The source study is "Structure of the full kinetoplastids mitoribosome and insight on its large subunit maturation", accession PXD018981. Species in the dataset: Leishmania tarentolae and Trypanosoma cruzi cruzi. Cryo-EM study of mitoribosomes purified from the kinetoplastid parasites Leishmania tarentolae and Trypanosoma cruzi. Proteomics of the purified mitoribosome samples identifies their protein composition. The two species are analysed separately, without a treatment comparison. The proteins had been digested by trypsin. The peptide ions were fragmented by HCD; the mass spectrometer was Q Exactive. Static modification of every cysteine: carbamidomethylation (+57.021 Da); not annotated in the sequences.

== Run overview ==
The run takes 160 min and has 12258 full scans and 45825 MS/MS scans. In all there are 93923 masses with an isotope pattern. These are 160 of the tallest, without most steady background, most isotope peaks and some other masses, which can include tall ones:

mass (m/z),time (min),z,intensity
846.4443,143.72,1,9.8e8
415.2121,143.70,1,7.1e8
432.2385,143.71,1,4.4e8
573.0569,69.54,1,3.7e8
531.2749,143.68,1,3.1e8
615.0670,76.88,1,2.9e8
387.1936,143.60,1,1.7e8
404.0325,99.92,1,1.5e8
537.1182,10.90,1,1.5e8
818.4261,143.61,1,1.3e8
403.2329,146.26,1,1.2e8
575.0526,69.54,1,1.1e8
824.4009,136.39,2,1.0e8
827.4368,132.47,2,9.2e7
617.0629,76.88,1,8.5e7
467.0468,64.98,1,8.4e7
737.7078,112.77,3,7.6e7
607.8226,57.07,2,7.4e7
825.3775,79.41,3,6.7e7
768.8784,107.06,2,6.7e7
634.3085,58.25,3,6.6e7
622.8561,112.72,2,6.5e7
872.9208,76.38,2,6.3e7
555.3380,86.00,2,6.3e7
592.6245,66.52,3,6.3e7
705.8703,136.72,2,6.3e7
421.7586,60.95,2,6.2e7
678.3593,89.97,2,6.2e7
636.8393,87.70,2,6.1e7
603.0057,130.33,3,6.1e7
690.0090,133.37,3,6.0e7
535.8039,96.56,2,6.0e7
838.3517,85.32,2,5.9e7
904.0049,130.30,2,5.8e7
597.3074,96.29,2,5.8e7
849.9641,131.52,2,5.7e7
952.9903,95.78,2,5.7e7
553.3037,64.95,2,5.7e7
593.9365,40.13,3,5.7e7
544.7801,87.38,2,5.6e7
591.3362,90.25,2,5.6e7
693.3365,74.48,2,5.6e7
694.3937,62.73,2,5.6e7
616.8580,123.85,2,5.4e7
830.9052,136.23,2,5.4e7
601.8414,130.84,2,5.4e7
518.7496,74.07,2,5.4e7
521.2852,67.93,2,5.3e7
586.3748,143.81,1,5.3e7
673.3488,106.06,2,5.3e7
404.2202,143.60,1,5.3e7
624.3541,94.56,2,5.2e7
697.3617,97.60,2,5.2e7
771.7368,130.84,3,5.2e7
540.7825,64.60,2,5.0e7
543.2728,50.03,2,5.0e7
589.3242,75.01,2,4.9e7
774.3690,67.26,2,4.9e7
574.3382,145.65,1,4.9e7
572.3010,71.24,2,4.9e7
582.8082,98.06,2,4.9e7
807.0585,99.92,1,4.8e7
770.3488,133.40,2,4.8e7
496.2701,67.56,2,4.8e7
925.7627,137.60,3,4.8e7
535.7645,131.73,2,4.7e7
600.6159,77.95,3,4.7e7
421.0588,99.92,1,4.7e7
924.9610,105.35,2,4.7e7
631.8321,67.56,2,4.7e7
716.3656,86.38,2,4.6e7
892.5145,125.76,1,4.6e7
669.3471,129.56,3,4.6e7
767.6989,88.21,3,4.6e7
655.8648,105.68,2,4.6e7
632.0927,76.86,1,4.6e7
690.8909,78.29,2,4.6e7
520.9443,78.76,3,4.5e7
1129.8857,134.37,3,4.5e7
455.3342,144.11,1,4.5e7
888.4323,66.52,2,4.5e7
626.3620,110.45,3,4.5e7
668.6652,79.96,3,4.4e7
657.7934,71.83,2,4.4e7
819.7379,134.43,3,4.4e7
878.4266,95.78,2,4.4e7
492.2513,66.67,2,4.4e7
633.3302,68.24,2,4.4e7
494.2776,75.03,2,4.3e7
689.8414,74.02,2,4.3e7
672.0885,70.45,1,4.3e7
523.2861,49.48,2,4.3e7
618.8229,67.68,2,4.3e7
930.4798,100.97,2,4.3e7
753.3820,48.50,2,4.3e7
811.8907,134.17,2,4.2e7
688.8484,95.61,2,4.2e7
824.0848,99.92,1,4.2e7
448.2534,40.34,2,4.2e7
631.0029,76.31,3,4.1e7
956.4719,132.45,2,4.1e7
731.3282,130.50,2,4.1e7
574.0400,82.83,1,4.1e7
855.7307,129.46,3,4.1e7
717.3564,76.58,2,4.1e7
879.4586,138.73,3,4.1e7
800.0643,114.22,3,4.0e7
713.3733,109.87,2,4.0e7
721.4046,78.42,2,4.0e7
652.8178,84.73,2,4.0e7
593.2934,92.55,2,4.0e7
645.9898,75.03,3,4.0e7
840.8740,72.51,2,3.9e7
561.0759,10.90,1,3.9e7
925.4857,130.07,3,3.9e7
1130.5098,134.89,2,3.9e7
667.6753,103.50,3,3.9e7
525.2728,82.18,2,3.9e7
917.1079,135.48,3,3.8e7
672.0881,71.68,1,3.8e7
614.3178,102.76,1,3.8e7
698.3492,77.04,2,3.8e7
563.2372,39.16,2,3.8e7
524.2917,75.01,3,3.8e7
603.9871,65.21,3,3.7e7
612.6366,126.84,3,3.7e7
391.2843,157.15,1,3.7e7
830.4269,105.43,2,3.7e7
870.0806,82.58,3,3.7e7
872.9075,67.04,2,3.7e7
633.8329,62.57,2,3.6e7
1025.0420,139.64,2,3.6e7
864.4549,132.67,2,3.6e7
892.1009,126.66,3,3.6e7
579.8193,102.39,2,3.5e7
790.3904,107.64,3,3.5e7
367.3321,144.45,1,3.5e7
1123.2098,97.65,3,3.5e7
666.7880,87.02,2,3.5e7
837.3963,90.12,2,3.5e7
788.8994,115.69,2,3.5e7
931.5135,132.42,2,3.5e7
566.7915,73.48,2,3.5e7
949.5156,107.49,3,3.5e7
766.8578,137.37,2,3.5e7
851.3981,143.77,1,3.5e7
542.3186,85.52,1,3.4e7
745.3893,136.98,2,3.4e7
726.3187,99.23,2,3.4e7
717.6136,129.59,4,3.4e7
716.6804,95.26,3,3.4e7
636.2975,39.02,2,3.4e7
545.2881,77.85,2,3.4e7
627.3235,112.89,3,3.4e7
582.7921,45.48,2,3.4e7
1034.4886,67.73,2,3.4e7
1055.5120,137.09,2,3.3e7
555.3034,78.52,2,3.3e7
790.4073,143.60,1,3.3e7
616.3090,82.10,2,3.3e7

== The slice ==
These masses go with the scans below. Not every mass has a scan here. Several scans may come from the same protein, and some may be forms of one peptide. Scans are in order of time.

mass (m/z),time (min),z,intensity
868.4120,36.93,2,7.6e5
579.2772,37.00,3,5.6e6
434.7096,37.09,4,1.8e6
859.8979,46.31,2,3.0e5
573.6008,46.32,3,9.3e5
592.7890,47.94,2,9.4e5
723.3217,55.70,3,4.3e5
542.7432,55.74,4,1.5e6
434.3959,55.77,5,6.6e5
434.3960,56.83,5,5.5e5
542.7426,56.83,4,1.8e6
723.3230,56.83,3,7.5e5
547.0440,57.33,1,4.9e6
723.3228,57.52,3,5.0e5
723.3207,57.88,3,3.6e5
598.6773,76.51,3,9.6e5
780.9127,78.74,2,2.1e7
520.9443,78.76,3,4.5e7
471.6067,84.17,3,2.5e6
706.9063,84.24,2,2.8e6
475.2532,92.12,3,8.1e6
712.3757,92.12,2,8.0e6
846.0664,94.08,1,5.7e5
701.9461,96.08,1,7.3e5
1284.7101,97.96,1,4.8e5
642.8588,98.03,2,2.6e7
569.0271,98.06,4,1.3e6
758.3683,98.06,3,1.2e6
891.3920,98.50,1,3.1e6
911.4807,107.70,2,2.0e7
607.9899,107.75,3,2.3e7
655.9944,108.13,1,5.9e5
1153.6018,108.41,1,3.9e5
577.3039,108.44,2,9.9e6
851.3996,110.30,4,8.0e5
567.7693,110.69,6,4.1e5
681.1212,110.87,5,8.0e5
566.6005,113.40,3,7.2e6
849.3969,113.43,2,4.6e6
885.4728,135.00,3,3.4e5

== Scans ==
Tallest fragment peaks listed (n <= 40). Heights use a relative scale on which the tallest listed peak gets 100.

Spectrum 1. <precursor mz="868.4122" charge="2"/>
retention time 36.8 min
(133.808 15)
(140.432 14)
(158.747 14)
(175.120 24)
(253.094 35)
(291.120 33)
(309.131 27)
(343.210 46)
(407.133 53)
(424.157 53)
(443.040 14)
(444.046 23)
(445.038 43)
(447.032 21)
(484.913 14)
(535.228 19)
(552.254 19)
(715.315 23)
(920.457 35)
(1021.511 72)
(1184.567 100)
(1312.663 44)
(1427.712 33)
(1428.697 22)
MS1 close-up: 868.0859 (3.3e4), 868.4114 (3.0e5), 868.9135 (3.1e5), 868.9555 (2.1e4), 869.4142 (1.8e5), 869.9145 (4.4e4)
Best candidate: GNHDKYTYNQATPAR - 0.99
From: Uncharacterized protein (LtaPh_0301400, A0A640KCN9)
Peak labels: 1184.567 is y10, 1021.511 is y9, 407.133 is b4-NH3, 424.157 is b4, 343.210 is y3, 1312.663 is y11, 253.094 is int. HD, 920.457 is y8, 291.120 is b3-H2O, 1427.712 is y12, 309.131 is b3, 175.120 is y1, 715.315 is b6, 552.254 is b5, 535.228 is b5-NH3

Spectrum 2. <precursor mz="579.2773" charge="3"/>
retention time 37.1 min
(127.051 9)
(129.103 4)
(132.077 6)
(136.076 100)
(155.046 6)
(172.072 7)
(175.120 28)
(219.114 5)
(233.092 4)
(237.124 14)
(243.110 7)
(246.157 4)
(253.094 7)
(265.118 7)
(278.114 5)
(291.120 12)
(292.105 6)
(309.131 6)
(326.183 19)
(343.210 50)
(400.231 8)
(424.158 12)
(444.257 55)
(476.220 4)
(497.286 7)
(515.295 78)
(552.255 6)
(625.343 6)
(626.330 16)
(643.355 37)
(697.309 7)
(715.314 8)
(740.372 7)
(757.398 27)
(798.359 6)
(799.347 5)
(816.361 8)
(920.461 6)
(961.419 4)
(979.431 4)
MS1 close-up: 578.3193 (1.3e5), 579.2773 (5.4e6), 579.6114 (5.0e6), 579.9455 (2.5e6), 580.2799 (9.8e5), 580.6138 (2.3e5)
Same neutral mass as scan 1, in a different charge state and at about the same time. Recurring here: scan 1's b3, b4, b5, b6, y1, y3 and y8.
Best candidate: GNHDKYTYNQATPAR - 0.99
From: Uncharacterized protein (LtaPh_0301400, A0A640KCN9)
Peak labels: 136.076 is Imm-Y, 515.295 is y5, 444.257 is y4, 343.210 is y3, 643.355 is y6, 175.120 is y1, 757.398 is y7, 326.183 is y3-NH3, 626.330 is y6-NH3, 237.124 is int. YT-CO, 424.158 is b4, 291.120 is b3-H2O, 816.361 is b7, 715.314 is b6, 265.118 is int. YT, 172.072 is b2, 697.309 is b12²⁺, 497.286 is y5-H2O, 253.094 is int. HD, 243.110 is int. NQ, 740.372 is y7-NH3, 309.131 is b3, 798.359 is b7-H2O, 292.105 is b3-NH3, 625.343 is y6-H2O, 920.461 is y8, 155.046 is b2-NH3, 552.255 is b5, 278.114 is int. YN, 979.431 is b8, 246.157 is y2, 961.419 is b8-H2O

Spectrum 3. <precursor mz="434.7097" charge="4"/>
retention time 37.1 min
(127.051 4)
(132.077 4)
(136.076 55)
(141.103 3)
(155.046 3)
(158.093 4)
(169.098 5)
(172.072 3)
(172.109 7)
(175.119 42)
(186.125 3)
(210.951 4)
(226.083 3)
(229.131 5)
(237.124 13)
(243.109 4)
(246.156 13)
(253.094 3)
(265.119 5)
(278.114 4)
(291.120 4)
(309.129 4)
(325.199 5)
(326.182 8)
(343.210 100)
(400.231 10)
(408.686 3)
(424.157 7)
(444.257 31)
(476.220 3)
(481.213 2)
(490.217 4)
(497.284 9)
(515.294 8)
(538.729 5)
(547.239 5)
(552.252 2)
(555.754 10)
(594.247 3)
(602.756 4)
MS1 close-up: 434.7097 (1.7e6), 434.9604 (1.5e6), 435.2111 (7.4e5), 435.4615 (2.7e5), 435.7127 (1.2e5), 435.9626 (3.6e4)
The same neutral mass as scan 1, in a different charge state and at about the same time. Shared peaks include scan 1's b3, b4, b5, y1 and y3.
Best candidate: GNHDKYTYNQATPAR - 0.99
From: Uncharacterized protein (LtaPh_0301400, A0A640KCN9)
Peak labels: 343.210 is y3, 136.076 is Imm-Y, 175.119 is y1, 444.257 is y4, 246.156 is y2, 237.124 is int. YT-CO, 497.284 is y5-H2O, 326.182 is y3-NH3, 515.294 is y5, 172.109 is y3²⁺, 424.157 is b4, 325.199 is y3-H2O, 538.729 is b9-NH3²⁺, 265.119 is int. YT, 169.098 is int. PA, 547.239 is b9²⁺, 229.131 is y2-NH3, 602.756 is b10-NH3²⁺, 490.217 is b8²⁺, 291.120 is b3-H2O, 243.109 is int. NQ, 158.093 is y1-NH3, 309.129 is b3, 278.114 is int. YN, 408.686 is b7²⁺, 253.094 is int. HD, 155.046 is b2-NH3, 141.103 is int. PA-CO, 172.072 is b2, 552.252 is b5, 481.213 is b8-H2O²⁺

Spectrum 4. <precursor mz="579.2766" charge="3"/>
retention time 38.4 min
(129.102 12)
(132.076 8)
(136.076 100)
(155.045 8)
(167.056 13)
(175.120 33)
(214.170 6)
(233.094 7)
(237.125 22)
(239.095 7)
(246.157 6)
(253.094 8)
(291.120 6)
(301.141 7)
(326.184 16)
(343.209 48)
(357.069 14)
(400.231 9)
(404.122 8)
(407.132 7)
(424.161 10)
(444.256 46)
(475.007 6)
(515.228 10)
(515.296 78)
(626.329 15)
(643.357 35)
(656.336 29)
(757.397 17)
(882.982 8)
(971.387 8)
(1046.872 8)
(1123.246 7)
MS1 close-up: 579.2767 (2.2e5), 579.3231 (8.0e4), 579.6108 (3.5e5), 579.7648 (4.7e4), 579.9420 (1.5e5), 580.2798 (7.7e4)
The same neutral mass as scan 3, at another charge. Recurring here: scan 3's b4, y1, y2, y3, y4 and y5.
Best candidate: GNHDKYTYNQATPAR - 0.99
From: Uncharacterized protein (LtaPh_0301400, A0A640KCN9)
Peak labels: 136.076 is Imm-Y, 515.296 is y5, 343.209 is y3, 444.256 is y4, 643.357 is y6, 175.120 is y1, 757.397 is y7, 326.184 is y3-NH3, 626.329 is y6-NH3, 424.161 is b4, 155.045 is b2-NH3, 253.094 is int. HD, 407.132 is b4-NH3, 291.120 is b3-H2O, 246.157 is y2

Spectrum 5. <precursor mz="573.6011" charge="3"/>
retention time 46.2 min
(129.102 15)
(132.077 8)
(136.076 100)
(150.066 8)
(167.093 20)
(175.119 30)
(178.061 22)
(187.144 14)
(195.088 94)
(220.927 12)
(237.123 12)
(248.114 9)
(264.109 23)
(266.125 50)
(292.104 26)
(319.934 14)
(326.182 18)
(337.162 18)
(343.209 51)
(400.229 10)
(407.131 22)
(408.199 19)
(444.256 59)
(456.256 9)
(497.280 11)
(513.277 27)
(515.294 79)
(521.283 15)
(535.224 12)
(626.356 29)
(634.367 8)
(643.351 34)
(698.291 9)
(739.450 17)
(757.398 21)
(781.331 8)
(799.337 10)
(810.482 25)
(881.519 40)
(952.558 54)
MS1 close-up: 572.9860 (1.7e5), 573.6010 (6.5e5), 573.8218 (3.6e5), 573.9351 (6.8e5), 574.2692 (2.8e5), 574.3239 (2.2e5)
Compared with scan 4, this peptide measures about 17.03 Da lighter. Shared peaks include that scan's y1, y3, y4, y5, y6 and y7. Shifted by that mass: scan 4's b4 to 407.131.
Best candidate: GN(-17.03)HDKYTYNQATPAR - 0.70
From: Uncharacterized protein (LtaPh_0301400, A0A640KCN9), if the peptide is right
Peak labels: 136.076 is Imm-Y, 515.294 is y5, 444.256 is y4, 343.209 is y3, 643.351 is y6, 175.119 is y1, 292.104 is b3, 264.109 is a3, 407.131 is b4, 757.398 is y7, 326.182 is y3-NH3, 535.224 is b5, 497.280 is y5-H2O, 799.337 is b7, 698.291 is b6, 781.331 is b7-H2O

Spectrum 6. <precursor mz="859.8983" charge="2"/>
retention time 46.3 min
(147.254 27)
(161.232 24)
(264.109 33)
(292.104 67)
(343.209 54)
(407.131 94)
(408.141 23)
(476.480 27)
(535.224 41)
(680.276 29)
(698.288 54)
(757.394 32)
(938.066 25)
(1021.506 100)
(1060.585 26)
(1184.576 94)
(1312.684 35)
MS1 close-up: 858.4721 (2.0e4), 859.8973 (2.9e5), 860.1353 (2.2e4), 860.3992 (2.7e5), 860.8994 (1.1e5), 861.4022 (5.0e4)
Best candidate: GN(-17.03)HDKYTYNQATPAR - 0.40
From: Uncharacterized protein (LtaPh_0301400, A0A640KCN9), if the peptide is right
Peak labels: 1021.506 is y9, 1184.576 is y10, 407.131 is b4, 292.104 is b3, 698.288 is b6, 343.209 is y3, 535.224 is b5, 264.109 is a3, 757.394 is y7, 680.276 is b6-H2O

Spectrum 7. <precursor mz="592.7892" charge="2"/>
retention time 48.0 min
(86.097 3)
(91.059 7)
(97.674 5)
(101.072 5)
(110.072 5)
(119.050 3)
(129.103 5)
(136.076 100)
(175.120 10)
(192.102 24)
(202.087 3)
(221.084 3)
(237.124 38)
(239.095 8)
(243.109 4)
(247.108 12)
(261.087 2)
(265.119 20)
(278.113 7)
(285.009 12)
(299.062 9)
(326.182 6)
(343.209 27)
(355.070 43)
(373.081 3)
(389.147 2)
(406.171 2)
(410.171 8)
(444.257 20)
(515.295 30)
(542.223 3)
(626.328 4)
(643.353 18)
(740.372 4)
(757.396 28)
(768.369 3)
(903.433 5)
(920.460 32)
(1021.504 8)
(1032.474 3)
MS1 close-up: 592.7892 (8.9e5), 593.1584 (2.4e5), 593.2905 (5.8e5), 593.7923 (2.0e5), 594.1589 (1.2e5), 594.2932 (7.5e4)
Against scan 4, this peptide measures about 551.24 Da lighter. Shared peaks include that scan's y1, y3, y4, y5, y6 and y7.
Best candidate: YTYNQATPAR - 0.99
From: Uncharacterized protein (LtaPh_0301400, A0A640KCN9)
Peak labels: 136.076 is Imm-Y, 237.124 is a2, 920.460 is y8, 515.295 is y5, 757.396 is y7, 343.209 is y3, 444.257 is y4, 265.119 is b2, 643.353 is y6, 247.108 is b2-H2O, 175.120 is y1, 1021.504 is y9, 410.171 is b3-H2O, 278.113 is int. YN, 326.182 is y3-NH3, 903.433 is y8-NH3, 101.072 is Imm-Q, 243.109 is int. NQ, 626.328 is y6-NH3, 740.372 is y7-NH3, 542.223 is b4, 406.171 is int. YNQ

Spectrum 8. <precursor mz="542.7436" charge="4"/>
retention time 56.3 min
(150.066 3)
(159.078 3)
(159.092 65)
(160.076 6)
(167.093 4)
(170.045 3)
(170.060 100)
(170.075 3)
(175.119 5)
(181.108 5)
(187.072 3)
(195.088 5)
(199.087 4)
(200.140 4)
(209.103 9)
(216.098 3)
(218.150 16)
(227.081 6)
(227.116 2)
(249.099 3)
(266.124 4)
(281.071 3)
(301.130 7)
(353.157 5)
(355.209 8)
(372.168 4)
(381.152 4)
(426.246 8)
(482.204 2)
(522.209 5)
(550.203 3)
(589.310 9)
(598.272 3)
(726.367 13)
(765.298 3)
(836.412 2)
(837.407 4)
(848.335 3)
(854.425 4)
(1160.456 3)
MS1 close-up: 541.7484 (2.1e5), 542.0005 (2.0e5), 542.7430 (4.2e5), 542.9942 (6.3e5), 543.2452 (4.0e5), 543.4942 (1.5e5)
Best candidate: WGEGHTNTMYHQHYAHAK - 0.90
From: Uncharacterized protein (LtaPh_0301400, A0A640KCN9)
Peak labels: 159.092 is Imm-W, 218.150 is y2, 726.367 is y6, 589.310 is y5, 355.209 is y3, 426.246 is y4, 353.157 is int. HTN, 854.425 is y7, 200.140 is y2-H2O, 837.407 is y7-NH3, 381.152 is int. GEGH, 372.168 is int. HYA, 765.298 is b7-NH3, 1160.456 is b10-NH3

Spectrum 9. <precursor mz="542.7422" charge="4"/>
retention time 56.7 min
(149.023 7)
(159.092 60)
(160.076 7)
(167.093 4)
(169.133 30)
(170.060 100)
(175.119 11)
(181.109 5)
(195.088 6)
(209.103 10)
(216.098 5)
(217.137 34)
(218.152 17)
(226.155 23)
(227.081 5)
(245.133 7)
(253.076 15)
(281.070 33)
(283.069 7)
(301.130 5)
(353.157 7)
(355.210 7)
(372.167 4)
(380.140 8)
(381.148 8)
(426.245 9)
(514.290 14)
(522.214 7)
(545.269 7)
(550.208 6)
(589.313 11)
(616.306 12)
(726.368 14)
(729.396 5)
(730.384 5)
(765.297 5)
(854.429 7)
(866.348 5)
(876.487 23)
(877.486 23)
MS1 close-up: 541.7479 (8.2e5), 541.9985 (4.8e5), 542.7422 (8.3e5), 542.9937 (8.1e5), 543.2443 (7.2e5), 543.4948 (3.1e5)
Same precursor as scan 8 and at about the same time. Recurring here: that scan's y2, y3, y4, y5, y6 and y7.
Best candidate: WGEGHTNTMYHQHYAHAK - 0.90
From: Uncharacterized protein (LtaPh_0301400, A0A640KCN9)
Peak labels: 159.092 is Imm-W, 218.152 is y2, 726.368 is y6, 589.313 is y5, 426.245 is y4, 355.210 is y3, 854.429 is y7, 353.157 is int. HTN, 866.348 is b8-NH3, 765.297 is b7-NH3, 372.167 is int. HYA

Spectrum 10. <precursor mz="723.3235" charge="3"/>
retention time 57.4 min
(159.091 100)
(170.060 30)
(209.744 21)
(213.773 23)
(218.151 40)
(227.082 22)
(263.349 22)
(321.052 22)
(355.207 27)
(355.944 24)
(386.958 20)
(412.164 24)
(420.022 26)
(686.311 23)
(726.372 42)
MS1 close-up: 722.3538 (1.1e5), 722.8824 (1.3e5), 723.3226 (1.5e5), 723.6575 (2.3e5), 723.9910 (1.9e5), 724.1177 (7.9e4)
The same neutral mass as scan 8, in a different charge state. Recurring here: scan 8's y2, y3 and y6.
Best candidate: WGEGHTNTMYHQHYAHAK - 0.60
From: Uncharacterized protein (LtaPh_0301400, A0A640KCN9), if the peptide is right
Peak labels: 159.091 is Imm-W, 726.372 is y6, 218.151 is y2, 355.207 is y3, 412.164 is b4-H2O

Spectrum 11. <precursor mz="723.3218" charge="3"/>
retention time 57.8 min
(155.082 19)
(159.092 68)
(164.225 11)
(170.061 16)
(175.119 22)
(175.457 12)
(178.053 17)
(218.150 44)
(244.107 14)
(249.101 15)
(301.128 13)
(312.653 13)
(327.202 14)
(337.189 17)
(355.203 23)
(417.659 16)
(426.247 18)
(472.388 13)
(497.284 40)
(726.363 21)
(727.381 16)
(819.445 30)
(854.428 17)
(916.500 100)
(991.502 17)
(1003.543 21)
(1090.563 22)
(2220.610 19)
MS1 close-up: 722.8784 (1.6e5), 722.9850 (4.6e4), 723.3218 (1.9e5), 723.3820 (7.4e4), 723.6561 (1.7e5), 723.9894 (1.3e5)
The same neutral mass as scan 8, in a different charge state, but 2 min later. Shared peaks include scan 8's y2, y3, y4, y6 and y7.
Best candidate: WGEGHTNTMYHQHYAHAK - 0.90
From: Uncharacterized protein (LtaPh_0301400, A0A640KCN9)
Peak labels: 159.092 is Imm-W, 218.150 is y2, 355.203 is y3, 726.363 is y6, 426.247 is y4, 854.428 is y7, 991.502 is y8, 244.107 is b2

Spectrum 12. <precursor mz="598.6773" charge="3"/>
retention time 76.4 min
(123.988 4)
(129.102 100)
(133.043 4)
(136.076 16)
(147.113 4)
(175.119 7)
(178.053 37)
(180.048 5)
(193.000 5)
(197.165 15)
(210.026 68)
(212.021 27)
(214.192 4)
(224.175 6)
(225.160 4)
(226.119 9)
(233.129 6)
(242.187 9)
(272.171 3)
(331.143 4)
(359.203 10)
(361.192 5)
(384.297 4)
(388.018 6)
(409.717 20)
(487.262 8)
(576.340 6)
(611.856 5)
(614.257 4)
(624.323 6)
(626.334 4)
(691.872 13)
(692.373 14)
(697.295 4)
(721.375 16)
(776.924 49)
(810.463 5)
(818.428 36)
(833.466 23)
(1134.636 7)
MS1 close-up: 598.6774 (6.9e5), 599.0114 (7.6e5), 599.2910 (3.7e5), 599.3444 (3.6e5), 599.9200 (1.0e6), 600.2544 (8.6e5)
Best candidate: KLGLCAPQVALSRQPR - 0.90
From: Uncharacterized protein (LtaPh_0301400, A0A640KCN9)
Peak labels: 776.924 is y14²⁺, 833.466 is y15²⁺, 692.373 is y12²⁺ M+1, 691.872 is y12²⁺, 242.187 is b2, 175.119 is y1, 1134.636 is b11-NH3, 576.340 is b11²⁺, 224.175 is b2-H2O, 611.856 is y11²⁺, 810.463 is b15²⁺, 133.043 is Imm-C(cam), 331.143 is int. GLC, 214.192 is a2, 626.334 is b6-NH3, 225.160 is b2-NH3, 272.171 is y2
Another precursor seems to contribute: YPQSWDTVPPHQPSR/3 at m/z 598.96, with 359.203 is y3, 487.262 is y4, 624.323 is y5, 721.375 is y6, 818.428 is y7

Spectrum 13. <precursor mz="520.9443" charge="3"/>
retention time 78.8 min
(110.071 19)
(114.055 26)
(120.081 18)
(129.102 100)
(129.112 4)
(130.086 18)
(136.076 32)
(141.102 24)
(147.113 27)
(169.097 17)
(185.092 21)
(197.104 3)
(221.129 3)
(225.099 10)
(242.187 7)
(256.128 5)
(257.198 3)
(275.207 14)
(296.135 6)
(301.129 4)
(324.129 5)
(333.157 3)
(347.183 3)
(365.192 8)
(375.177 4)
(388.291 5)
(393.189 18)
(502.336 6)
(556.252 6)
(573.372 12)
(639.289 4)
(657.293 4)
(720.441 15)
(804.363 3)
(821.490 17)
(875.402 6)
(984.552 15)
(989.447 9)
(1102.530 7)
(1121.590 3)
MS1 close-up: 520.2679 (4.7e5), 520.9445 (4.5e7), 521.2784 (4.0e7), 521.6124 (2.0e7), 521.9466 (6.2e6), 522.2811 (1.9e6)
Best candidate: (+42.01)-AAPASHYTFANLKK - 0.99
From: Uncharacterized protein (LtaPh_0301400, A0A640KCN9)
Peak labels: 129.102 is y1-H2O, 136.076 is Imm-Y, 147.113 is y1, 114.055 is b1, 141.102 is int. AP-CO, 185.092 is b2, 110.071 is Imm-H, 393.189 is int. PASH, 120.081 is Imm-F, 130.086 is y1-NH3, 821.490 is y7, 169.097 is int. AP, 984.552 is y8, 720.441 is y6, 275.207 is y2, 573.372 is y5, 225.099 is int. SH, 242.187 is int. LK, 502.336 is y4, 556.252 is int. PASHY, 296.135 is int. ASH, 388.291 is y3, 256.128 is int. PAS, 301.129 is int. HY, 197.104 is int. SH-CO, 257.198 is y2-H2O, 333.157 is int. FAN

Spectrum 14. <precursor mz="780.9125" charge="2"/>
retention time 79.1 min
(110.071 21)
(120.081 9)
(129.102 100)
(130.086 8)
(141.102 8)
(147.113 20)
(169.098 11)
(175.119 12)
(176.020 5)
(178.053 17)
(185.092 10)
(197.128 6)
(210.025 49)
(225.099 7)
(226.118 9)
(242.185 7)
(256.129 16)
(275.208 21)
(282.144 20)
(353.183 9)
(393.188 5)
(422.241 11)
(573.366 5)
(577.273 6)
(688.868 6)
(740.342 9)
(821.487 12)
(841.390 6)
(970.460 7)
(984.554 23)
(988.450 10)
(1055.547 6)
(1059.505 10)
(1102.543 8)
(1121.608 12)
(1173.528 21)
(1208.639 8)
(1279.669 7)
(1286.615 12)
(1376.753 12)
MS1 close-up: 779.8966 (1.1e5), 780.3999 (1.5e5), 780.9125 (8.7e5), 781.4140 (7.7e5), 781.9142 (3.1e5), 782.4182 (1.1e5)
Same neutral mass as scan 13, in a different charge state and at about the same time. Recurring here: scan 13's b2, y1, y2, y5, y7 and y8.
Best candidate: (+42.01)-AAPASHYTFANLKK - 0.99
From: Uncharacterized protein (LtaPh_0301400, A0A640KCN9)
Peak labels: 129.102 is y1-H2O, 984.554 is y8, 110.071 is Imm-H, 1173.528 is b11, 275.208 is y2, 282.144 is b3, 147.113 is y1, 256.129 is int. PAS, 1121.608 is y9, 1286.615 is b12, 821.487 is y7, 169.098 is int. AP, 988.450 is b9, 185.092 is b2, 740.342 is b7, 353.183 is b4, 120.081 is Imm-F, 130.086 is y1-NH3, 1208.639 is y10, 141.102 is int. AP-CO, 242.185 is int. LK, 225.099 is int. SH, 1279.669 is y11, 688.868 is y12²⁺, 841.390 is b8, 577.273 is b6, 573.366 is y5, 393.188 is int. PASH

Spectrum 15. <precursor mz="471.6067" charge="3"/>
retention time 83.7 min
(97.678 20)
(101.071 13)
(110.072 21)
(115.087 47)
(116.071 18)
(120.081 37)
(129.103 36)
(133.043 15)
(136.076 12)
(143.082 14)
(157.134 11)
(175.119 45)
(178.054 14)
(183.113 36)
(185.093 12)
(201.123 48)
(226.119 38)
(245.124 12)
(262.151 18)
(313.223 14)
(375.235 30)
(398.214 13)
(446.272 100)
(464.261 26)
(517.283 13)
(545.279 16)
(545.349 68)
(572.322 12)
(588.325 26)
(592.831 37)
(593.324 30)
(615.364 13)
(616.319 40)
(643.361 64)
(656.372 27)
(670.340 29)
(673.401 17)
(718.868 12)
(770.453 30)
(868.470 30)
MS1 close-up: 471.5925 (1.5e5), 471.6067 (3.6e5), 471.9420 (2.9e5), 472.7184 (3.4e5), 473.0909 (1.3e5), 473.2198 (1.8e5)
Best candidate: KLGLCAPQVALSR - 0.99
From: Uncharacterized protein (LtaPh_0301400, A0A640KCN9)
Peak labels: 446.272 is y4, 643.361 is b6, 201.123 is int. LS, 175.119 is y1, 226.119 is int. PQ, 183.113 is int. LS-H2O, 770.453 is y7, 868.470 is b8, 375.235 is y3, 656.372 is y6-NH3, 262.151 is y2, 673.401 is y6, 133.043 is Imm-C(cam), 101.071 is Imm-Q, 615.364 is a6, 572.322 is b5, 245.124 is y2-NH3

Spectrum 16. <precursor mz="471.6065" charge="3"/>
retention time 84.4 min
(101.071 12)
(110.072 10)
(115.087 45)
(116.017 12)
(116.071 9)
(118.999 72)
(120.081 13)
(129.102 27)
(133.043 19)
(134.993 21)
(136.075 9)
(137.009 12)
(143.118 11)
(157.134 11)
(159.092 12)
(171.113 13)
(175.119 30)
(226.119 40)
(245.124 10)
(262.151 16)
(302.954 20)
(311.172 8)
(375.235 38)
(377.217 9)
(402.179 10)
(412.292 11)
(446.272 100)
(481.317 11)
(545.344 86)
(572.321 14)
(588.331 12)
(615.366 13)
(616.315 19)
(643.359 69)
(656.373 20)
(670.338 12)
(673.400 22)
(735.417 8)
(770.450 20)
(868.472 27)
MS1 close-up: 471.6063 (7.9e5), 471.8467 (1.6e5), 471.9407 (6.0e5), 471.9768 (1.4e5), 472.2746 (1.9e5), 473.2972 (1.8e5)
The same precursor as scan 15. Shared peaks include scan 15's b6, b8, y1, y2, y3, y4, y6 and y7.
Best candidate: KLGLCAPQVALSR - 0.99
From: Uncharacterized protein (LtaPh_0301400, A0A640KCN9)
Peak labels: 446.272 is y4, 545.344 is y5, 643.359 is b6, 226.119 is int. PQ, 375.235 is y3, 175.119 is y1, 868.472 is b8, 673.400 is y6, 656.373 is y6-NH3, 770.450 is y7, 133.043 is Imm-C(cam), 262.151 is y2, 572.321 is b5, 171.113 is int. LG, 615.366 is a6, 101.071 is Imm-Q, 143.118 is int. LG-CO, 412.292 is b4, 245.124 is y2-NH3, 402.179 is int. GLCA, 377.217 is y7-NH3²⁺

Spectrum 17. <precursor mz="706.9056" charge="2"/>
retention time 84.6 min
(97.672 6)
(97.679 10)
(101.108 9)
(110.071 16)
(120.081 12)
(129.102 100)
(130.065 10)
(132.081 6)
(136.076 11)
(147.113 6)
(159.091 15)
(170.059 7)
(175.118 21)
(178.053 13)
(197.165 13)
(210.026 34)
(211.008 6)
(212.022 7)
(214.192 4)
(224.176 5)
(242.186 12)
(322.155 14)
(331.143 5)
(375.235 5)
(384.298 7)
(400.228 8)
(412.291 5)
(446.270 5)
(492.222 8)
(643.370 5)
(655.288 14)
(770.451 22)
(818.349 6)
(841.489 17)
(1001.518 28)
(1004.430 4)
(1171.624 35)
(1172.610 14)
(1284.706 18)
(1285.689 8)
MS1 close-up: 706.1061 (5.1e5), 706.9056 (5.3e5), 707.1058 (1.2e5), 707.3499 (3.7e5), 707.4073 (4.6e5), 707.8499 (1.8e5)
Same neutral mass as scan 16, at another charge and at about the same time. Shared peaks include scan 16's b4, y1, y3, y4 and y7.
Best candidate: KLGLCAPQVALSR - 0.99
From: Uncharacterized protein (LtaPh_0301400, A0A640KCN9)
Peak labels: 1171.624 is y11, 1001.518 is y9, 770.451 is y7, 175.118 is y1, 1284.706 is y12, 841.489 is y8, 242.186 is b2, 101.108 is a1, 384.298 is a4, 375.235 is y3, 224.176 is b2-H2O, 412.291 is b4, 331.143 is int. GLC, 446.270 is y4, 214.192 is a2

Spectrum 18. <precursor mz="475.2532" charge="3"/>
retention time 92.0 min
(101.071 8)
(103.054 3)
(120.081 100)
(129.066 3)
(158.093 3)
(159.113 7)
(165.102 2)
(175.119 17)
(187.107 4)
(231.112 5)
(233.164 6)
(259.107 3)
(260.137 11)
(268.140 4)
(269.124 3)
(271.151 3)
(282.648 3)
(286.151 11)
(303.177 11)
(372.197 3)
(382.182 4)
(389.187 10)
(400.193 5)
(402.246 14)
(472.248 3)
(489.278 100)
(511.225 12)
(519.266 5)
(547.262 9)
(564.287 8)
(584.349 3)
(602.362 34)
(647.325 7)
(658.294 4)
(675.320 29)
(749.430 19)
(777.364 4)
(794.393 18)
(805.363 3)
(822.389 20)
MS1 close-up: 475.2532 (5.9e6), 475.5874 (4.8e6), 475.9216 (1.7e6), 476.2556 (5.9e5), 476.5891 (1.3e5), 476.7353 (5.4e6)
Best candidate: GGREFQFLSVQR - 0.99
From: Uncharacterized protein (LtaPh_0301400, A0A640KCN9)
Peak labels: 120.081 is Imm-F, 489.278 is y4, 602.362 is y5, 675.320 is b6, 822.389 is b7, 749.430 is y6, 794.393 is a7, 175.119 is y1, 402.246 is y3, 286.151 is y2-NH3, 303.177 is y2, 547.262 is b5, 101.071 is Imm-Q, 159.113 is int. SV-CO, 647.325 is a6, 400.193 is b4, 519.266 is a5, 382.182 is b4-H2O, 187.107 is int. SV, 658.294 is b6-NH3, 805.363 is b7-NH3, 271.151 is b3, 372.197 is a4, 584.349 is y5-H2O, 158.093 is y1-NH3, 472.248 is y4-NH3

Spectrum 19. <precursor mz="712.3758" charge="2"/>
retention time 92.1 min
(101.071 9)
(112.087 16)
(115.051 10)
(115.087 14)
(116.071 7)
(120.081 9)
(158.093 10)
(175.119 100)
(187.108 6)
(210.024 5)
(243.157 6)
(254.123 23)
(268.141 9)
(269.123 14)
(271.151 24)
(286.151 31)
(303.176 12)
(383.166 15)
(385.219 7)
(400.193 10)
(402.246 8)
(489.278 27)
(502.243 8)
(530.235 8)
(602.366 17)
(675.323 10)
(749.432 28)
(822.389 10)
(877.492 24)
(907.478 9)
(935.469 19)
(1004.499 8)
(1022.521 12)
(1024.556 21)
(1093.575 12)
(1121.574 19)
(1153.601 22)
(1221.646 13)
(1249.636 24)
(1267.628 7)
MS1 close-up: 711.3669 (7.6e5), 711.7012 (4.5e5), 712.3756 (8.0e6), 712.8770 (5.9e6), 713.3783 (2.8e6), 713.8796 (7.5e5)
Same neutral mass as scan 18, at another charge and at about the same time. Recurring here: that scan's b6, b7, y1, y2, y3, y4, y5 and y6.
Best candidate: GGREFQFLSVQR - 0.99
From: Uncharacterized protein (LtaPh_0301400, A0A640KCN9)
Peak labels: 175.119 is y1, 286.151 is y2-NH3, 749.432 is y6, 489.278 is y4, 877.492 is y7, 1249.636 is b11, 271.151 is b3, 254.123 is b3-NH3, 1153.601 is y9, 1024.556 is y8, 935.469 is b8, 1121.574 is b10, 602.366 is y5, 112.087 is Imm-R-NH3, 383.166 is b4-NH3, 1221.646 is a11, 1093.575 is a10, 303.176 is y2, 822.389 is b7, 675.323 is b6, 158.093 is y1-NH3, 115.051 is b2, 400.193 is b4, 120.081 is Imm-F, 101.071 is Imm-Q, 907.478 is a8, 402.246 is y3, 1004.499 is b9-H2O, 530.235 is b5-NH3, 385.219 is y3-NH3, 187.108 is int. SV, 243.157 is a3

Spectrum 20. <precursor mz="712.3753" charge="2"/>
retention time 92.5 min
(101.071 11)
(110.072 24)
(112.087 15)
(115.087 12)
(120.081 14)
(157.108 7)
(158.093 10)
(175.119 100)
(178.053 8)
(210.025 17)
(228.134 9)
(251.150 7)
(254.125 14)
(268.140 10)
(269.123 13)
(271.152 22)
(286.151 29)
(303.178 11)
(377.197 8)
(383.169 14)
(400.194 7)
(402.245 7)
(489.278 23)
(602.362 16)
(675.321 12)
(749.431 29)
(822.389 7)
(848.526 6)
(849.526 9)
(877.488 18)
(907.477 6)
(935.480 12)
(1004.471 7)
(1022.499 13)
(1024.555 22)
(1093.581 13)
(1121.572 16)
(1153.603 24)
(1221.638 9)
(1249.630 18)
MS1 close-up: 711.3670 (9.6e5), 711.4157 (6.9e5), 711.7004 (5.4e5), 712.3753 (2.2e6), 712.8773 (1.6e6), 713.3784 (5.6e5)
Same precursor as scan 19 and at about the same time. Recurring here: that scan's y2, y3, y4, y5, y6, y7, y8 and y9.
Best candidate: GGREFQFLSVQR - 0.99
From: Uncharacterized protein (LtaPh_0301400, A0A640KCN9)
Peak labels: 175.119 is y1, 286.151 is y2-NH3, 749.431 is y6, 1153.603 is y9, 489.278 is y4, 1024.555 is y8, 271.152 is b3, 1249.630 is b11, 877.488 is y7, 602.362 is y5, 1121.572 is b10, 112.087 is Imm-R-NH3, 254.125 is b3-NH3, 383.169 is b4-NH3, 120.081 is Imm-F, 1093.581 is a10, 1022.499 is b9, 935.480 is b8, 675.321 is b6, 101.071 is Imm-Q, 303.178 is y2, 158.093 is y1-NH3, 228.134 is int. VQ, 1221.638 is a11, 157.108 is y1-H2O, 400.194 is b4, 402.245 is y3, 822.389 is b7, 907.477 is a8

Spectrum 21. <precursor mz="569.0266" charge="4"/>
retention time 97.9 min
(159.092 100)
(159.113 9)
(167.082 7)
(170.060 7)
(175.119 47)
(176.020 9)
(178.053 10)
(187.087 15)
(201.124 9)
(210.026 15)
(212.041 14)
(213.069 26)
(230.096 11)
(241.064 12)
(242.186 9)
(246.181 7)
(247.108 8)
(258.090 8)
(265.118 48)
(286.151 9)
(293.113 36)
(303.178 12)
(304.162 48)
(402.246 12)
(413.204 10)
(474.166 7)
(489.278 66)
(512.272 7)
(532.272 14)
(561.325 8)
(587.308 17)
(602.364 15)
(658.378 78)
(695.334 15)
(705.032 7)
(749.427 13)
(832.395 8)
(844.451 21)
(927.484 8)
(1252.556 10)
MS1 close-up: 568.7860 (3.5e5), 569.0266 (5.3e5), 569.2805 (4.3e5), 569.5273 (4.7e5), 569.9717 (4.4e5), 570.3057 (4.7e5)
Against scan 18, this peptide measures about 849.34 Da heavier. Recurring here: that scan's y1, y2, y3, y4, y5 and y6.
Best candidate: CPTDYGRGGREFQFLSVQR - 0.99
From: Uncharacterized protein (LtaPh_0301400, A0A640KCN9)
Peak labels: 489.278 is y4, 175.119 is y1, 602.364 is y5, 749.427 is y6, 402.246 is y3, 303.178 is y2, 230.096 is a2, 286.151 is y2-NH3, 258.090 is b2, 705.032 is y18³⁺, 474.166 is b4

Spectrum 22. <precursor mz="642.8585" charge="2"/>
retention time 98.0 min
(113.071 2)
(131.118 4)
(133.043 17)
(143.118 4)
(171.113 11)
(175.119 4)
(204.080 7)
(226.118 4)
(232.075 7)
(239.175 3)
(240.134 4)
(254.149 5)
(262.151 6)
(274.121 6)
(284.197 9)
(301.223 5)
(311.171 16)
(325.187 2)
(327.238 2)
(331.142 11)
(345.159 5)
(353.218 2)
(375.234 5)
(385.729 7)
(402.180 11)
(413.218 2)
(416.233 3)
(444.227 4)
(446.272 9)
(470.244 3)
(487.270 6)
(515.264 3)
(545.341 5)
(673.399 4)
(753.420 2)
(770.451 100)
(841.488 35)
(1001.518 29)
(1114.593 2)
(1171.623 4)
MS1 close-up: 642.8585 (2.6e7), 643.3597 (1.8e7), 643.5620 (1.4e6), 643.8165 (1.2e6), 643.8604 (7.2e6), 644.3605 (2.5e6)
Against scan 17, the neutral mass is about 128.09 Da lighter. Recurring here: that scan's y1, y3, y4, y7, y8, y9 and y11. Shifted by that mass: that scan's b4 to 284.197 (b3 here).
Best candidate: LGLCAPQVALSR - 0.99
From: Uncharacterized protein (LtaPh_0301400, A0A640KCN9)
Peak labels: 770.451 is y7, 841.488 is y8, 1001.518 is y9, 133.043 is Imm-C(cam), 402.180 is int. GLCA, 171.113 is b2, 331.142 is int. GLC, 446.272 is y4, 284.197 is b3, 385.729 is y7²⁺, 204.080 is int. CA-CO, 232.075 is int. CA, 262.151 is y2, 274.121 is int. LC, 487.270 is a5, 545.341 is y5, 345.159 is int. LCA, 375.234 is y3, 1171.623 is y11, 673.399 is y6, 226.118 is int. PQ, 143.118 is a2, 175.119 is y1, 444.227 is b4, 416.233 is a4, 515.264 is b5, 325.187 is int. PQV, 753.420 is y7-NH3, 1114.593 is y10

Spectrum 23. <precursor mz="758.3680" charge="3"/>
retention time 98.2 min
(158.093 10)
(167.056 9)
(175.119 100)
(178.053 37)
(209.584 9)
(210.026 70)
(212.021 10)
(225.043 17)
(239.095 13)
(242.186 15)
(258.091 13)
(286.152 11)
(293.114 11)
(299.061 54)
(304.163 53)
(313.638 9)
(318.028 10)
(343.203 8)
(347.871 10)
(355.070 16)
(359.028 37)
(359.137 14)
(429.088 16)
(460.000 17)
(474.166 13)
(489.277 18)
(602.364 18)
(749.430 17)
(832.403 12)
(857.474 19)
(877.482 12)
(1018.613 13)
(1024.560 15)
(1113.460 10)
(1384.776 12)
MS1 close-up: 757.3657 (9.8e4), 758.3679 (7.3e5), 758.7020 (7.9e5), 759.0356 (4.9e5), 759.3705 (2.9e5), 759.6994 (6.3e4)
Same neutral mass as scan 21, in a different charge state and at about the same time. Recurring here: that scan's b2, b4, y1, y4, y5 and y6.
Best candidate: CPTDYGRGGREFQFLSVQR - 0.99
From: Uncharacterized protein (LtaPh_0301400, A0A640KCN9)
Peak labels: 175.119 is y1, 489.277 is y4, 602.364 is y5, 749.430 is y6, 1024.560 is y8, 359.137 is b3, 474.166 is b4, 258.091 is b2, 877.482 is y7, 286.152 is y2-NH3, 158.093 is y1-NH3

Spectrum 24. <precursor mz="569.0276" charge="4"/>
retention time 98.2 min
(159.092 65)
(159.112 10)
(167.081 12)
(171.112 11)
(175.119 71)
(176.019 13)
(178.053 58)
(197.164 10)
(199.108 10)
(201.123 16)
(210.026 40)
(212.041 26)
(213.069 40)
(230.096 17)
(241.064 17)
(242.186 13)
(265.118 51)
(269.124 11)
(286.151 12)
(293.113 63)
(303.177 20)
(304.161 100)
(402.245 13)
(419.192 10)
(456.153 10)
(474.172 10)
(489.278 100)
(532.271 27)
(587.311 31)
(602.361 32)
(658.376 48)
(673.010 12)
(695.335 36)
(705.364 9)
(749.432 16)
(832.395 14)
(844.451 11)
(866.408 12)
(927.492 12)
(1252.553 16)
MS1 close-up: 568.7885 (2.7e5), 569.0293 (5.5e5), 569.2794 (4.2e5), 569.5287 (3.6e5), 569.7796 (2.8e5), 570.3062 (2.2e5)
Same neutral mass as scan 23, in a different charge state and at about the same time. Shared peaks include scan 23's y1, y4, y5 and y6.
Best candidate: CPTDYGRGGREFQFLSVQR - 0.90
From: Uncharacterized protein (LtaPh_0301400, A0A640KCN9)
Peak labels: 489.278 is y4, 175.119 is y1, 602.361 is y5, 303.177 is y2, 230.096 is a2, 749.432 is y6, 402.245 is y3, 286.151 is y2-NH3, 456.153 is b4-H2O

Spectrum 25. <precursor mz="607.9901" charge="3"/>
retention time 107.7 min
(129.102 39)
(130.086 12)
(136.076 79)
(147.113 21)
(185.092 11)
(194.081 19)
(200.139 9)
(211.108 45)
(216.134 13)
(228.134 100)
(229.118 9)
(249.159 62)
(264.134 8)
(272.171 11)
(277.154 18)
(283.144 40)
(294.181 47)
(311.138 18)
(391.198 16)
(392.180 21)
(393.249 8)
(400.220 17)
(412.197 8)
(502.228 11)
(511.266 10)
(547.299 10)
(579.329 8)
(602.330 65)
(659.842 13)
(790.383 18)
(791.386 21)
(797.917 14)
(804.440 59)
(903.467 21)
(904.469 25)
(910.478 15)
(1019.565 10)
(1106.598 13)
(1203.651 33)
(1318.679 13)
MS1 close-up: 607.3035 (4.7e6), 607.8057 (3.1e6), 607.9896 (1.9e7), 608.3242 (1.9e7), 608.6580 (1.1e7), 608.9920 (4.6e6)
Best candidate: VQYIDPSSKPQWVFK - 0.99
From: Uncharacterized protein (LtaPh_0301400, A0A640KCN9)
Peak labels: 228.134 is b2, 136.076 is Imm-Y, 602.330 is y10²⁺, 804.440 is y6, 294.181 is y2, 211.108 is b2-NH3, 129.102 is y1-H2O, 1203.651 is y10, 147.113 is y1, 392.180 is int. YID, 277.154 is y2-NH3, 400.220 is int. PSSK, 391.198 is b3, 797.917 is y13²⁺, 1318.679 is y11, 659.842 is y11²⁺, 1106.598 is y9, 216.134 is int. SK, 130.086 is y1-NH3, 185.092 is int. PS, 1019.565 is y8, 511.266 is int. PQWV, 229.118 is int. ID, 200.139 is a2, 579.329 is y4, 412.197 is int. PQW, 393.249 is y3

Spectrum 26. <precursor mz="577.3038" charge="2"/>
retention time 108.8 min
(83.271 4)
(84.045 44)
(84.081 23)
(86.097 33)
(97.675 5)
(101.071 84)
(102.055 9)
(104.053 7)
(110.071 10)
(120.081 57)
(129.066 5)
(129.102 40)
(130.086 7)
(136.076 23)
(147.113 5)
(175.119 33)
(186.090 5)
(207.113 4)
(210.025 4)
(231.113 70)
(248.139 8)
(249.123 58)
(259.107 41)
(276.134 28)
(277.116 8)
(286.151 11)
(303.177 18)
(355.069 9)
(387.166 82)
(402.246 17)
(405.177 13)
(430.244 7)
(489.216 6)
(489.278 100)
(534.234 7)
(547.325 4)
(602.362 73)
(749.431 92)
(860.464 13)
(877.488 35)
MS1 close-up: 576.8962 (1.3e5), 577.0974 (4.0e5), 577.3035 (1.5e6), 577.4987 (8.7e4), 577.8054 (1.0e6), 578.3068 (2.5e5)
Compared with scan 20, this peptide measures about 270.14 Da lighter. Shared peaks include scan 20's y1, y2, y3, y4, y5, y6 and y7. Shifted by that mass: scan 20's b6 to 405.177 (b3 here).
Best candidate: EFQFLSVQR - 0.99
From: Uncharacterized protein (LtaPh_0301400, A0A640KCN9)
Peak labels: 489.278 is y4, 749.431 is y6, 101.071 is Imm-Q, 387.166 is b3-H2O, 602.362 is y5, 249.123 is a2, 120.081 is Imm-F, 84.045 is Imm-E-H2O, 259.107 is b2-H2O, 877.488 is y7, 86.097 is Imm-L/I, 175.119 is y1, 276.134 is int. FQ, 303.177 is y2, 402.246 is y3, 860.464 is y7-NH3, 405.177 is b3, 286.151 is y2-NH3, 102.055 is a1, 248.139 is int. FQ-CO, 277.116 is b2, 534.234 is b4-H2O, 430.244 is y7-H2O²⁺

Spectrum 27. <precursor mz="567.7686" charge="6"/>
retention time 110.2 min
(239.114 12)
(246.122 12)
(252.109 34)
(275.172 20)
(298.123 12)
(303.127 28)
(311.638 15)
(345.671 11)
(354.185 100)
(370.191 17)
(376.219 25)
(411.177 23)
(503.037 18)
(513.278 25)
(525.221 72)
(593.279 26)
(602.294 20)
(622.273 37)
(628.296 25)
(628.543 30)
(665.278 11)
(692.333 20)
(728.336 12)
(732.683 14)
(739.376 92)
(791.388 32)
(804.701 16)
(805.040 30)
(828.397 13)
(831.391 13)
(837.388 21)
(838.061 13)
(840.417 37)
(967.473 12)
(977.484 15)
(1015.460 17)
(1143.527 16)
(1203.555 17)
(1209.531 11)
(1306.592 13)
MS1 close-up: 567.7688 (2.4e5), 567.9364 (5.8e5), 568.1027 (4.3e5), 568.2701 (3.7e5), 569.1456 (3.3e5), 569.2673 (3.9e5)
Best candidate: SWHNPLSAPSMWEREVQYPEHTPEHTGAK - 0.90
From: Uncharacterized protein (LtaPh_0301400, A0A640KCN9)
Peak labels: 739.376 is y7, 525.221 is b4, 840.417 is y8, 622.273 is b5, 252.109 is int. HN, 805.040 is y20³⁺ M+1, 303.127 is b5-NH3²⁺, 593.279 is y11-H2O²⁺, 513.278 is y5, 376.219 is y4, 411.177 is b3, 275.172 is y3, 602.294 is y11²⁺, 370.191 is y7²⁺, 1203.555 is y11, 804.701 is y20³⁺, 977.484 is y9, 311.638 is b5²⁺, 831.391 is b14-H2O²⁺, 246.122 is a2, 239.114 is int. HT

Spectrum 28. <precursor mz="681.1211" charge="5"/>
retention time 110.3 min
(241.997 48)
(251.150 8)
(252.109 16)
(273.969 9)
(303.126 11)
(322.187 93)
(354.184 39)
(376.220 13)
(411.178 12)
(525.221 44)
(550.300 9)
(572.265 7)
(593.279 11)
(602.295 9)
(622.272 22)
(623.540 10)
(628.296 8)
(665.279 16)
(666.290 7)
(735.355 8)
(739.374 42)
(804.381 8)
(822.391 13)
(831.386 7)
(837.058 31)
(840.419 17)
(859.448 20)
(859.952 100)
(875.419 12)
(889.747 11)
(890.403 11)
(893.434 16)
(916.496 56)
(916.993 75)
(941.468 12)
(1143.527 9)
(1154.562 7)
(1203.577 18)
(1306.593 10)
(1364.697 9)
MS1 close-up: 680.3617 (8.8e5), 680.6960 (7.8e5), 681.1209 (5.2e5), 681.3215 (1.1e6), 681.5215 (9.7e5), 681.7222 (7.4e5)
Same neutral mass as scan 27, in a different charge state and at about the same time. The peaks in common include that scan's b3, b4, b5, y4, y7, y8, y11 and y11²⁺.
Best candidate: SWHNPLSAPSMWEREVQYPEHTPEHTGAK - 0.90
From: Uncharacterized protein (LtaPh_0301400, A0A640KCN9)
Peak labels: 525.221 is b4, 739.374 is y7, 837.058 is y21³⁺, 622.272 is b5, 1203.577 is y11, 840.419 is y8, 893.434 is b8, 376.220 is y4, 822.391 is b7, 875.419 is b8-H2O, 411.178 is b3, 303.126 is b5-NH3²⁺, 889.747 is y23³⁺, 602.295 is y11²⁺, 735.355 is b6, 804.381 is b7-H2O, 831.386 is b14-H2O²⁺

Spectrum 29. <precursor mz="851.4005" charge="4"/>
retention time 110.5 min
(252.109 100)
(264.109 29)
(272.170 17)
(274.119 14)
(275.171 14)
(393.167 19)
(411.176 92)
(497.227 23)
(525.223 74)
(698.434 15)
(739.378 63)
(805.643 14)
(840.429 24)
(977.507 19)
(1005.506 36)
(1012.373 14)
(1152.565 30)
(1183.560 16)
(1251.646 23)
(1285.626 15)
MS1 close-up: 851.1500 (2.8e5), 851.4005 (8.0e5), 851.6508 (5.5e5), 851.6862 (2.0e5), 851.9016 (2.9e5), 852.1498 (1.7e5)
Best candidate: SWHNPLSAPSMWEREVQYPEHTPEHTGAK picked at isotope +1 - 0.60
From: Uncharacterized protein (LtaPh_0301400, A0A640KCN9), if the peptide is right
Peak labels: 252.109 is int. HN, 411.176 is b3, 525.223 is b4, 739.378 is y7, 840.429 is y8, 497.227 is a4, 393.167 is b3-H2O, 275.171 is y3, 274.119 is b2

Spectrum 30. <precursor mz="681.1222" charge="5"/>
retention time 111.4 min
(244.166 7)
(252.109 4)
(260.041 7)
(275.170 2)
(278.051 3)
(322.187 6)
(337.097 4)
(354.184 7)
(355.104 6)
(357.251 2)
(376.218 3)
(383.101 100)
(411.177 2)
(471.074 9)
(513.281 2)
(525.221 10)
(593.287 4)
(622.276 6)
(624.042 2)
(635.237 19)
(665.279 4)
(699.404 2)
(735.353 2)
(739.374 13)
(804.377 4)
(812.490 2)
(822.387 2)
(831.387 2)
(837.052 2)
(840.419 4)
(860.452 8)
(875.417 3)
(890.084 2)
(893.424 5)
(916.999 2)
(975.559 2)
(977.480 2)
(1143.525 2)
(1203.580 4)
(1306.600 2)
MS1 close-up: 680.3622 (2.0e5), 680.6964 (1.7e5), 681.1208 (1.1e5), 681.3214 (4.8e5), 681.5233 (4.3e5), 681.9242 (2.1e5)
The same precursor as scan 28. Recurring here: scan 28's b6, b7, b8, y4, y7, y8, y11 and y21³⁺.
Best candidate: SWHNPLSAPSMWEREVQYPEHTPEHTGAK - 0.90
From: Uncharacterized protein (LtaPh_0301400, A0A640KCN9)
Peak labels: 739.374 is y7, 525.221 is b4, 622.276 is b5, 893.424 is b8, 840.419 is y8, 804.377 is b7-H2O, 1203.580 is y11, 593.287 is y11-H2O²⁺, 875.417 is b8-H2O, 376.218 is y4, 837.052 is y21³⁺, 411.177 is b3, 822.387 is b7, 977.480 is y9, 275.170 is y3, 735.353 is b6, 831.387 is b14-H2O²⁺, 513.281 is y5

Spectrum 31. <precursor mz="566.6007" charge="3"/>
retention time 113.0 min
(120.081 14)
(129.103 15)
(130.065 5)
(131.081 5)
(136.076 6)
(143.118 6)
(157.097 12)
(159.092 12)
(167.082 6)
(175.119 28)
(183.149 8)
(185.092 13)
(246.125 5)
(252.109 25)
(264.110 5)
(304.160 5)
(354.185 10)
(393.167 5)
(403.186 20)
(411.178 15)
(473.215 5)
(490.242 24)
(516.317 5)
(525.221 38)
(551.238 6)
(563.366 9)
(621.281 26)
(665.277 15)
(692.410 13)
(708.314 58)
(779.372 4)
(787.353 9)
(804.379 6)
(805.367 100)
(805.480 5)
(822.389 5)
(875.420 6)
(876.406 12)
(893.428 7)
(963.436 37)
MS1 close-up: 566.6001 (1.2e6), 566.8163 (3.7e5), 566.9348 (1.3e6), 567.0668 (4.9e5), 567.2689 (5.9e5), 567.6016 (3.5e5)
Compared with scan 28, this peptide measures about 1703.79 Da lighter. Shared peaks include that scan's b3, b4, b7 and b8.
Best candidate: SWHNPLSAPSMWER - 0.99
From: Uncharacterized protein (LtaPh_0301400, A0A640KCN9)
Peak labels: 805.367 is y6, 708.314 is y5, 525.221 is b4, 963.436 is y8, 175.119 is y1, 621.281 is y4, 252.109 is int. HN, 490.242 is y3, 403.186 is y6²⁺, 411.178 is b3, 185.092 is int. PS, 876.406 is y7, 157.097 is int. PS-CO, 159.092 is Imm-W, 787.353 is y6-H2O, 893.428 is b8, 804.379 is b7-H2O, 875.420 is b8-H2O, 167.082 is int. PS-H2O, 473.215 is y3-NH3, 393.167 is b3-H2O, 822.389 is b7, 304.160 is y2, 246.125 is a2

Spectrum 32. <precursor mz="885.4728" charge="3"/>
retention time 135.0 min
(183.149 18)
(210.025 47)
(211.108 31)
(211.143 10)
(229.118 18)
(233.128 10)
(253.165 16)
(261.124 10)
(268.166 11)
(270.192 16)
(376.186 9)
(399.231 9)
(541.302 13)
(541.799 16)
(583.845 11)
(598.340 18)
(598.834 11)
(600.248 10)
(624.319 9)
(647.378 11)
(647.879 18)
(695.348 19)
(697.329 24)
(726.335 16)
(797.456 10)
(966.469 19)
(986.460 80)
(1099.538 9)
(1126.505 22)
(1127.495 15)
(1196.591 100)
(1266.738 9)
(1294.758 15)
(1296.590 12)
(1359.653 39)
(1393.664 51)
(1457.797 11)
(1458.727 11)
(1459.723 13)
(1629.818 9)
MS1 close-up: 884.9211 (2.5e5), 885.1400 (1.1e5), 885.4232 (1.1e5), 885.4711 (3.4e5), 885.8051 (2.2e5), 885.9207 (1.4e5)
Best candidate: LRPHVGHLN(+0.98)GLVYPLPYYAMWR picked at isotope +1 - 0.90
From: Uncharacterized protein (LtaPh_0301400, A0A640KCN9)
Peak labels: 1196.591 is y9, 986.460 is y7, 1359.653 is y10, 183.149 is int. PL-CO, 598.340 is b11²⁺, 647.879 is b12²⁺, 229.118 is int. LN(+0.98), 726.335 is y5, 253.165 is b2-NH3, 270.192 is b2, 541.799 is b10²⁺, 1294.758 is b12, 1459.723 is y11 M+1, 1457.797 is b13, 1458.727 is y11, 211.143 is int. PL, 261.124 is int. YP, 797.456 is b7, 233.128 is int. YP-CO, 399.231 is b7²⁺, 1266.738 is a12, 1099.538 is y8

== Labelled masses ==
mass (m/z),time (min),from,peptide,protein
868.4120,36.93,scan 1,GNHDKYTYNQATPAR,Uncharacterized protein (A0A640KCN9)
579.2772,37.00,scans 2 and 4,GNHDKYTYNQATPAR,Uncharacterized protein (A0A640KCN9)
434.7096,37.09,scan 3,GNHDKYTYNQATPAR,Uncharacterized protein (A0A640KCN9)
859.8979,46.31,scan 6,GN(-17.03)HDKYTYNQATPAR (only a guess),"Uncharacterized protein (A0A640KCN9), if the peptide is right"
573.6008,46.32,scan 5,GN(-17.03)HDKYTYNQATPAR (uncertain),"Uncharacterized protein (A0A640KCN9), if the peptide is right"
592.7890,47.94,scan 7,YTYNQATPAR,Uncharacterized protein (A0A640KCN9)
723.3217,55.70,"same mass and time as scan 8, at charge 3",WGEGHTNTMYHQHYAHAK,Uncharacterized protein (A0A640KCN9)
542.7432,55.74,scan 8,WGEGHTNTMYHQHYAHAK,Uncharacterized protein (A0A640KCN9)
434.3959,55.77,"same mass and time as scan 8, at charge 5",WGEGHTNTMYHQHYAHAK,Uncharacterized protein (A0A640KCN9)
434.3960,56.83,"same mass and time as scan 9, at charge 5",WGEGHTNTMYHQHYAHAK,Uncharacterized protein (A0A640KCN9)
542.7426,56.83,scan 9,WGEGHTNTMYHQHYAHAK,Uncharacterized protein (A0A640KCN9)
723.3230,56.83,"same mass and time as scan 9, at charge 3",WGEGHTNTMYHQHYAHAK,Uncharacterized protein (A0A640KCN9)
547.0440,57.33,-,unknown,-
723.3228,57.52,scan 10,WGEGHTNTMYHQHYAHAK (uncertain),"Uncharacterized protein (A0A640KCN9), if the peptide is right"
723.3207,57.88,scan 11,WGEGHTNTMYHQHYAHAK,Uncharacterized protein (A0A640KCN9)
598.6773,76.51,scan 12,KLGLCAPQVALSRQPR,Uncharacterized protein (A0A640KCN9)
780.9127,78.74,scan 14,(+42.01)-AAPASHYTFANLKK,Uncharacterized protein (A0A640KCN9)
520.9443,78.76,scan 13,(+42.01)-AAPASHYTFANLKK,Uncharacterized protein (A0A640KCN9)
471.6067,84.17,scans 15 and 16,KLGLCAPQVALSR,Uncharacterized protein (A0A640KCN9)
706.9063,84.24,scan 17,KLGLCAPQVALSR,Uncharacterized protein (A0A640KCN9)
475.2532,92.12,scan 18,GGREFQFLSVQR,Uncharacterized protein (A0A640KCN9)
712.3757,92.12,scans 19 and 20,GGREFQFLSVQR,Uncharacterized protein (A0A640KCN9)
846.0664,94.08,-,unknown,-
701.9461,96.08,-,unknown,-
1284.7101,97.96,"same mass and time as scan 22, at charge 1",LGLCAPQVALSR,Uncharacterized protein (A0A640KCN9)
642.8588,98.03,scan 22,LGLCAPQVALSR,Uncharacterized protein (A0A640KCN9)
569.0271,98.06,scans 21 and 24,CPTDYGRGGREFQFLSVQR,Uncharacterized protein (A0A640KCN9)
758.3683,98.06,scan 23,CPTDYGRGGREFQFLSVQR,Uncharacterized protein (A0A640KCN9)
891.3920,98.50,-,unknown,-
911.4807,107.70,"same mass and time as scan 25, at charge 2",VQYIDPSSKPQWVFK,Uncharacterized protein (A0A640KCN9)
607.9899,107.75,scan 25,VQYIDPSSKPQWVFK,Uncharacterized protein (A0A640KCN9)
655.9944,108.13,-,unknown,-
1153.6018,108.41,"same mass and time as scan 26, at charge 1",EFQFLSVQR,Uncharacterized protein (A0A640KCN9)
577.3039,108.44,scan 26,EFQFLSVQR,Uncharacterized protein (A0A640KCN9)
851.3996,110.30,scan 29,SWHNPLSAPSMWEREVQYPEHTPEHTGAK picked at isotope +1 (uncertain),"Uncharacterized protein (A0A640KCN9), if the peptide is right"
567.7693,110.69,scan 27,SWHNPLSAPSMWEREVQYPEHTPEHTGAK,Uncharacterized protein (A0A640KCN9)
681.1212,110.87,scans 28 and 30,SWHNPLSAPSMWEREVQYPEHTPEHTGAK,Uncharacterized protein (A0A640KCN9)
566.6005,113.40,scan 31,SWHNPLSAPSMWER,Uncharacterized protein (A0A640KCN9)
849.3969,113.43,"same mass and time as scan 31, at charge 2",SWHNPLSAPSMWER,Uncharacterized protein (A0A640KCN9)
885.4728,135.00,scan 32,LRPHVGHLN(+0.98)GLVYPLPYYAMWR picked at isotope +1,Uncharacterized protein (A0A640KCN9)

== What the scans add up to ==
- Scans 1, 2, 3, 4, 7, 8, 9, 11, 12, 13, 14, 15, 16, 17, 18, 19, 20, 21, 22, 23, 24, 25, 26, 27, 28, 30, 31 and 32: 14 peptides of Uncharacterized protein (LtaPh_0301400, A0A640KCN9). These scans cover residues 2-104 and 115-158 of its 311 residues. Scans 5, 6, 10 and 29 may belong here too.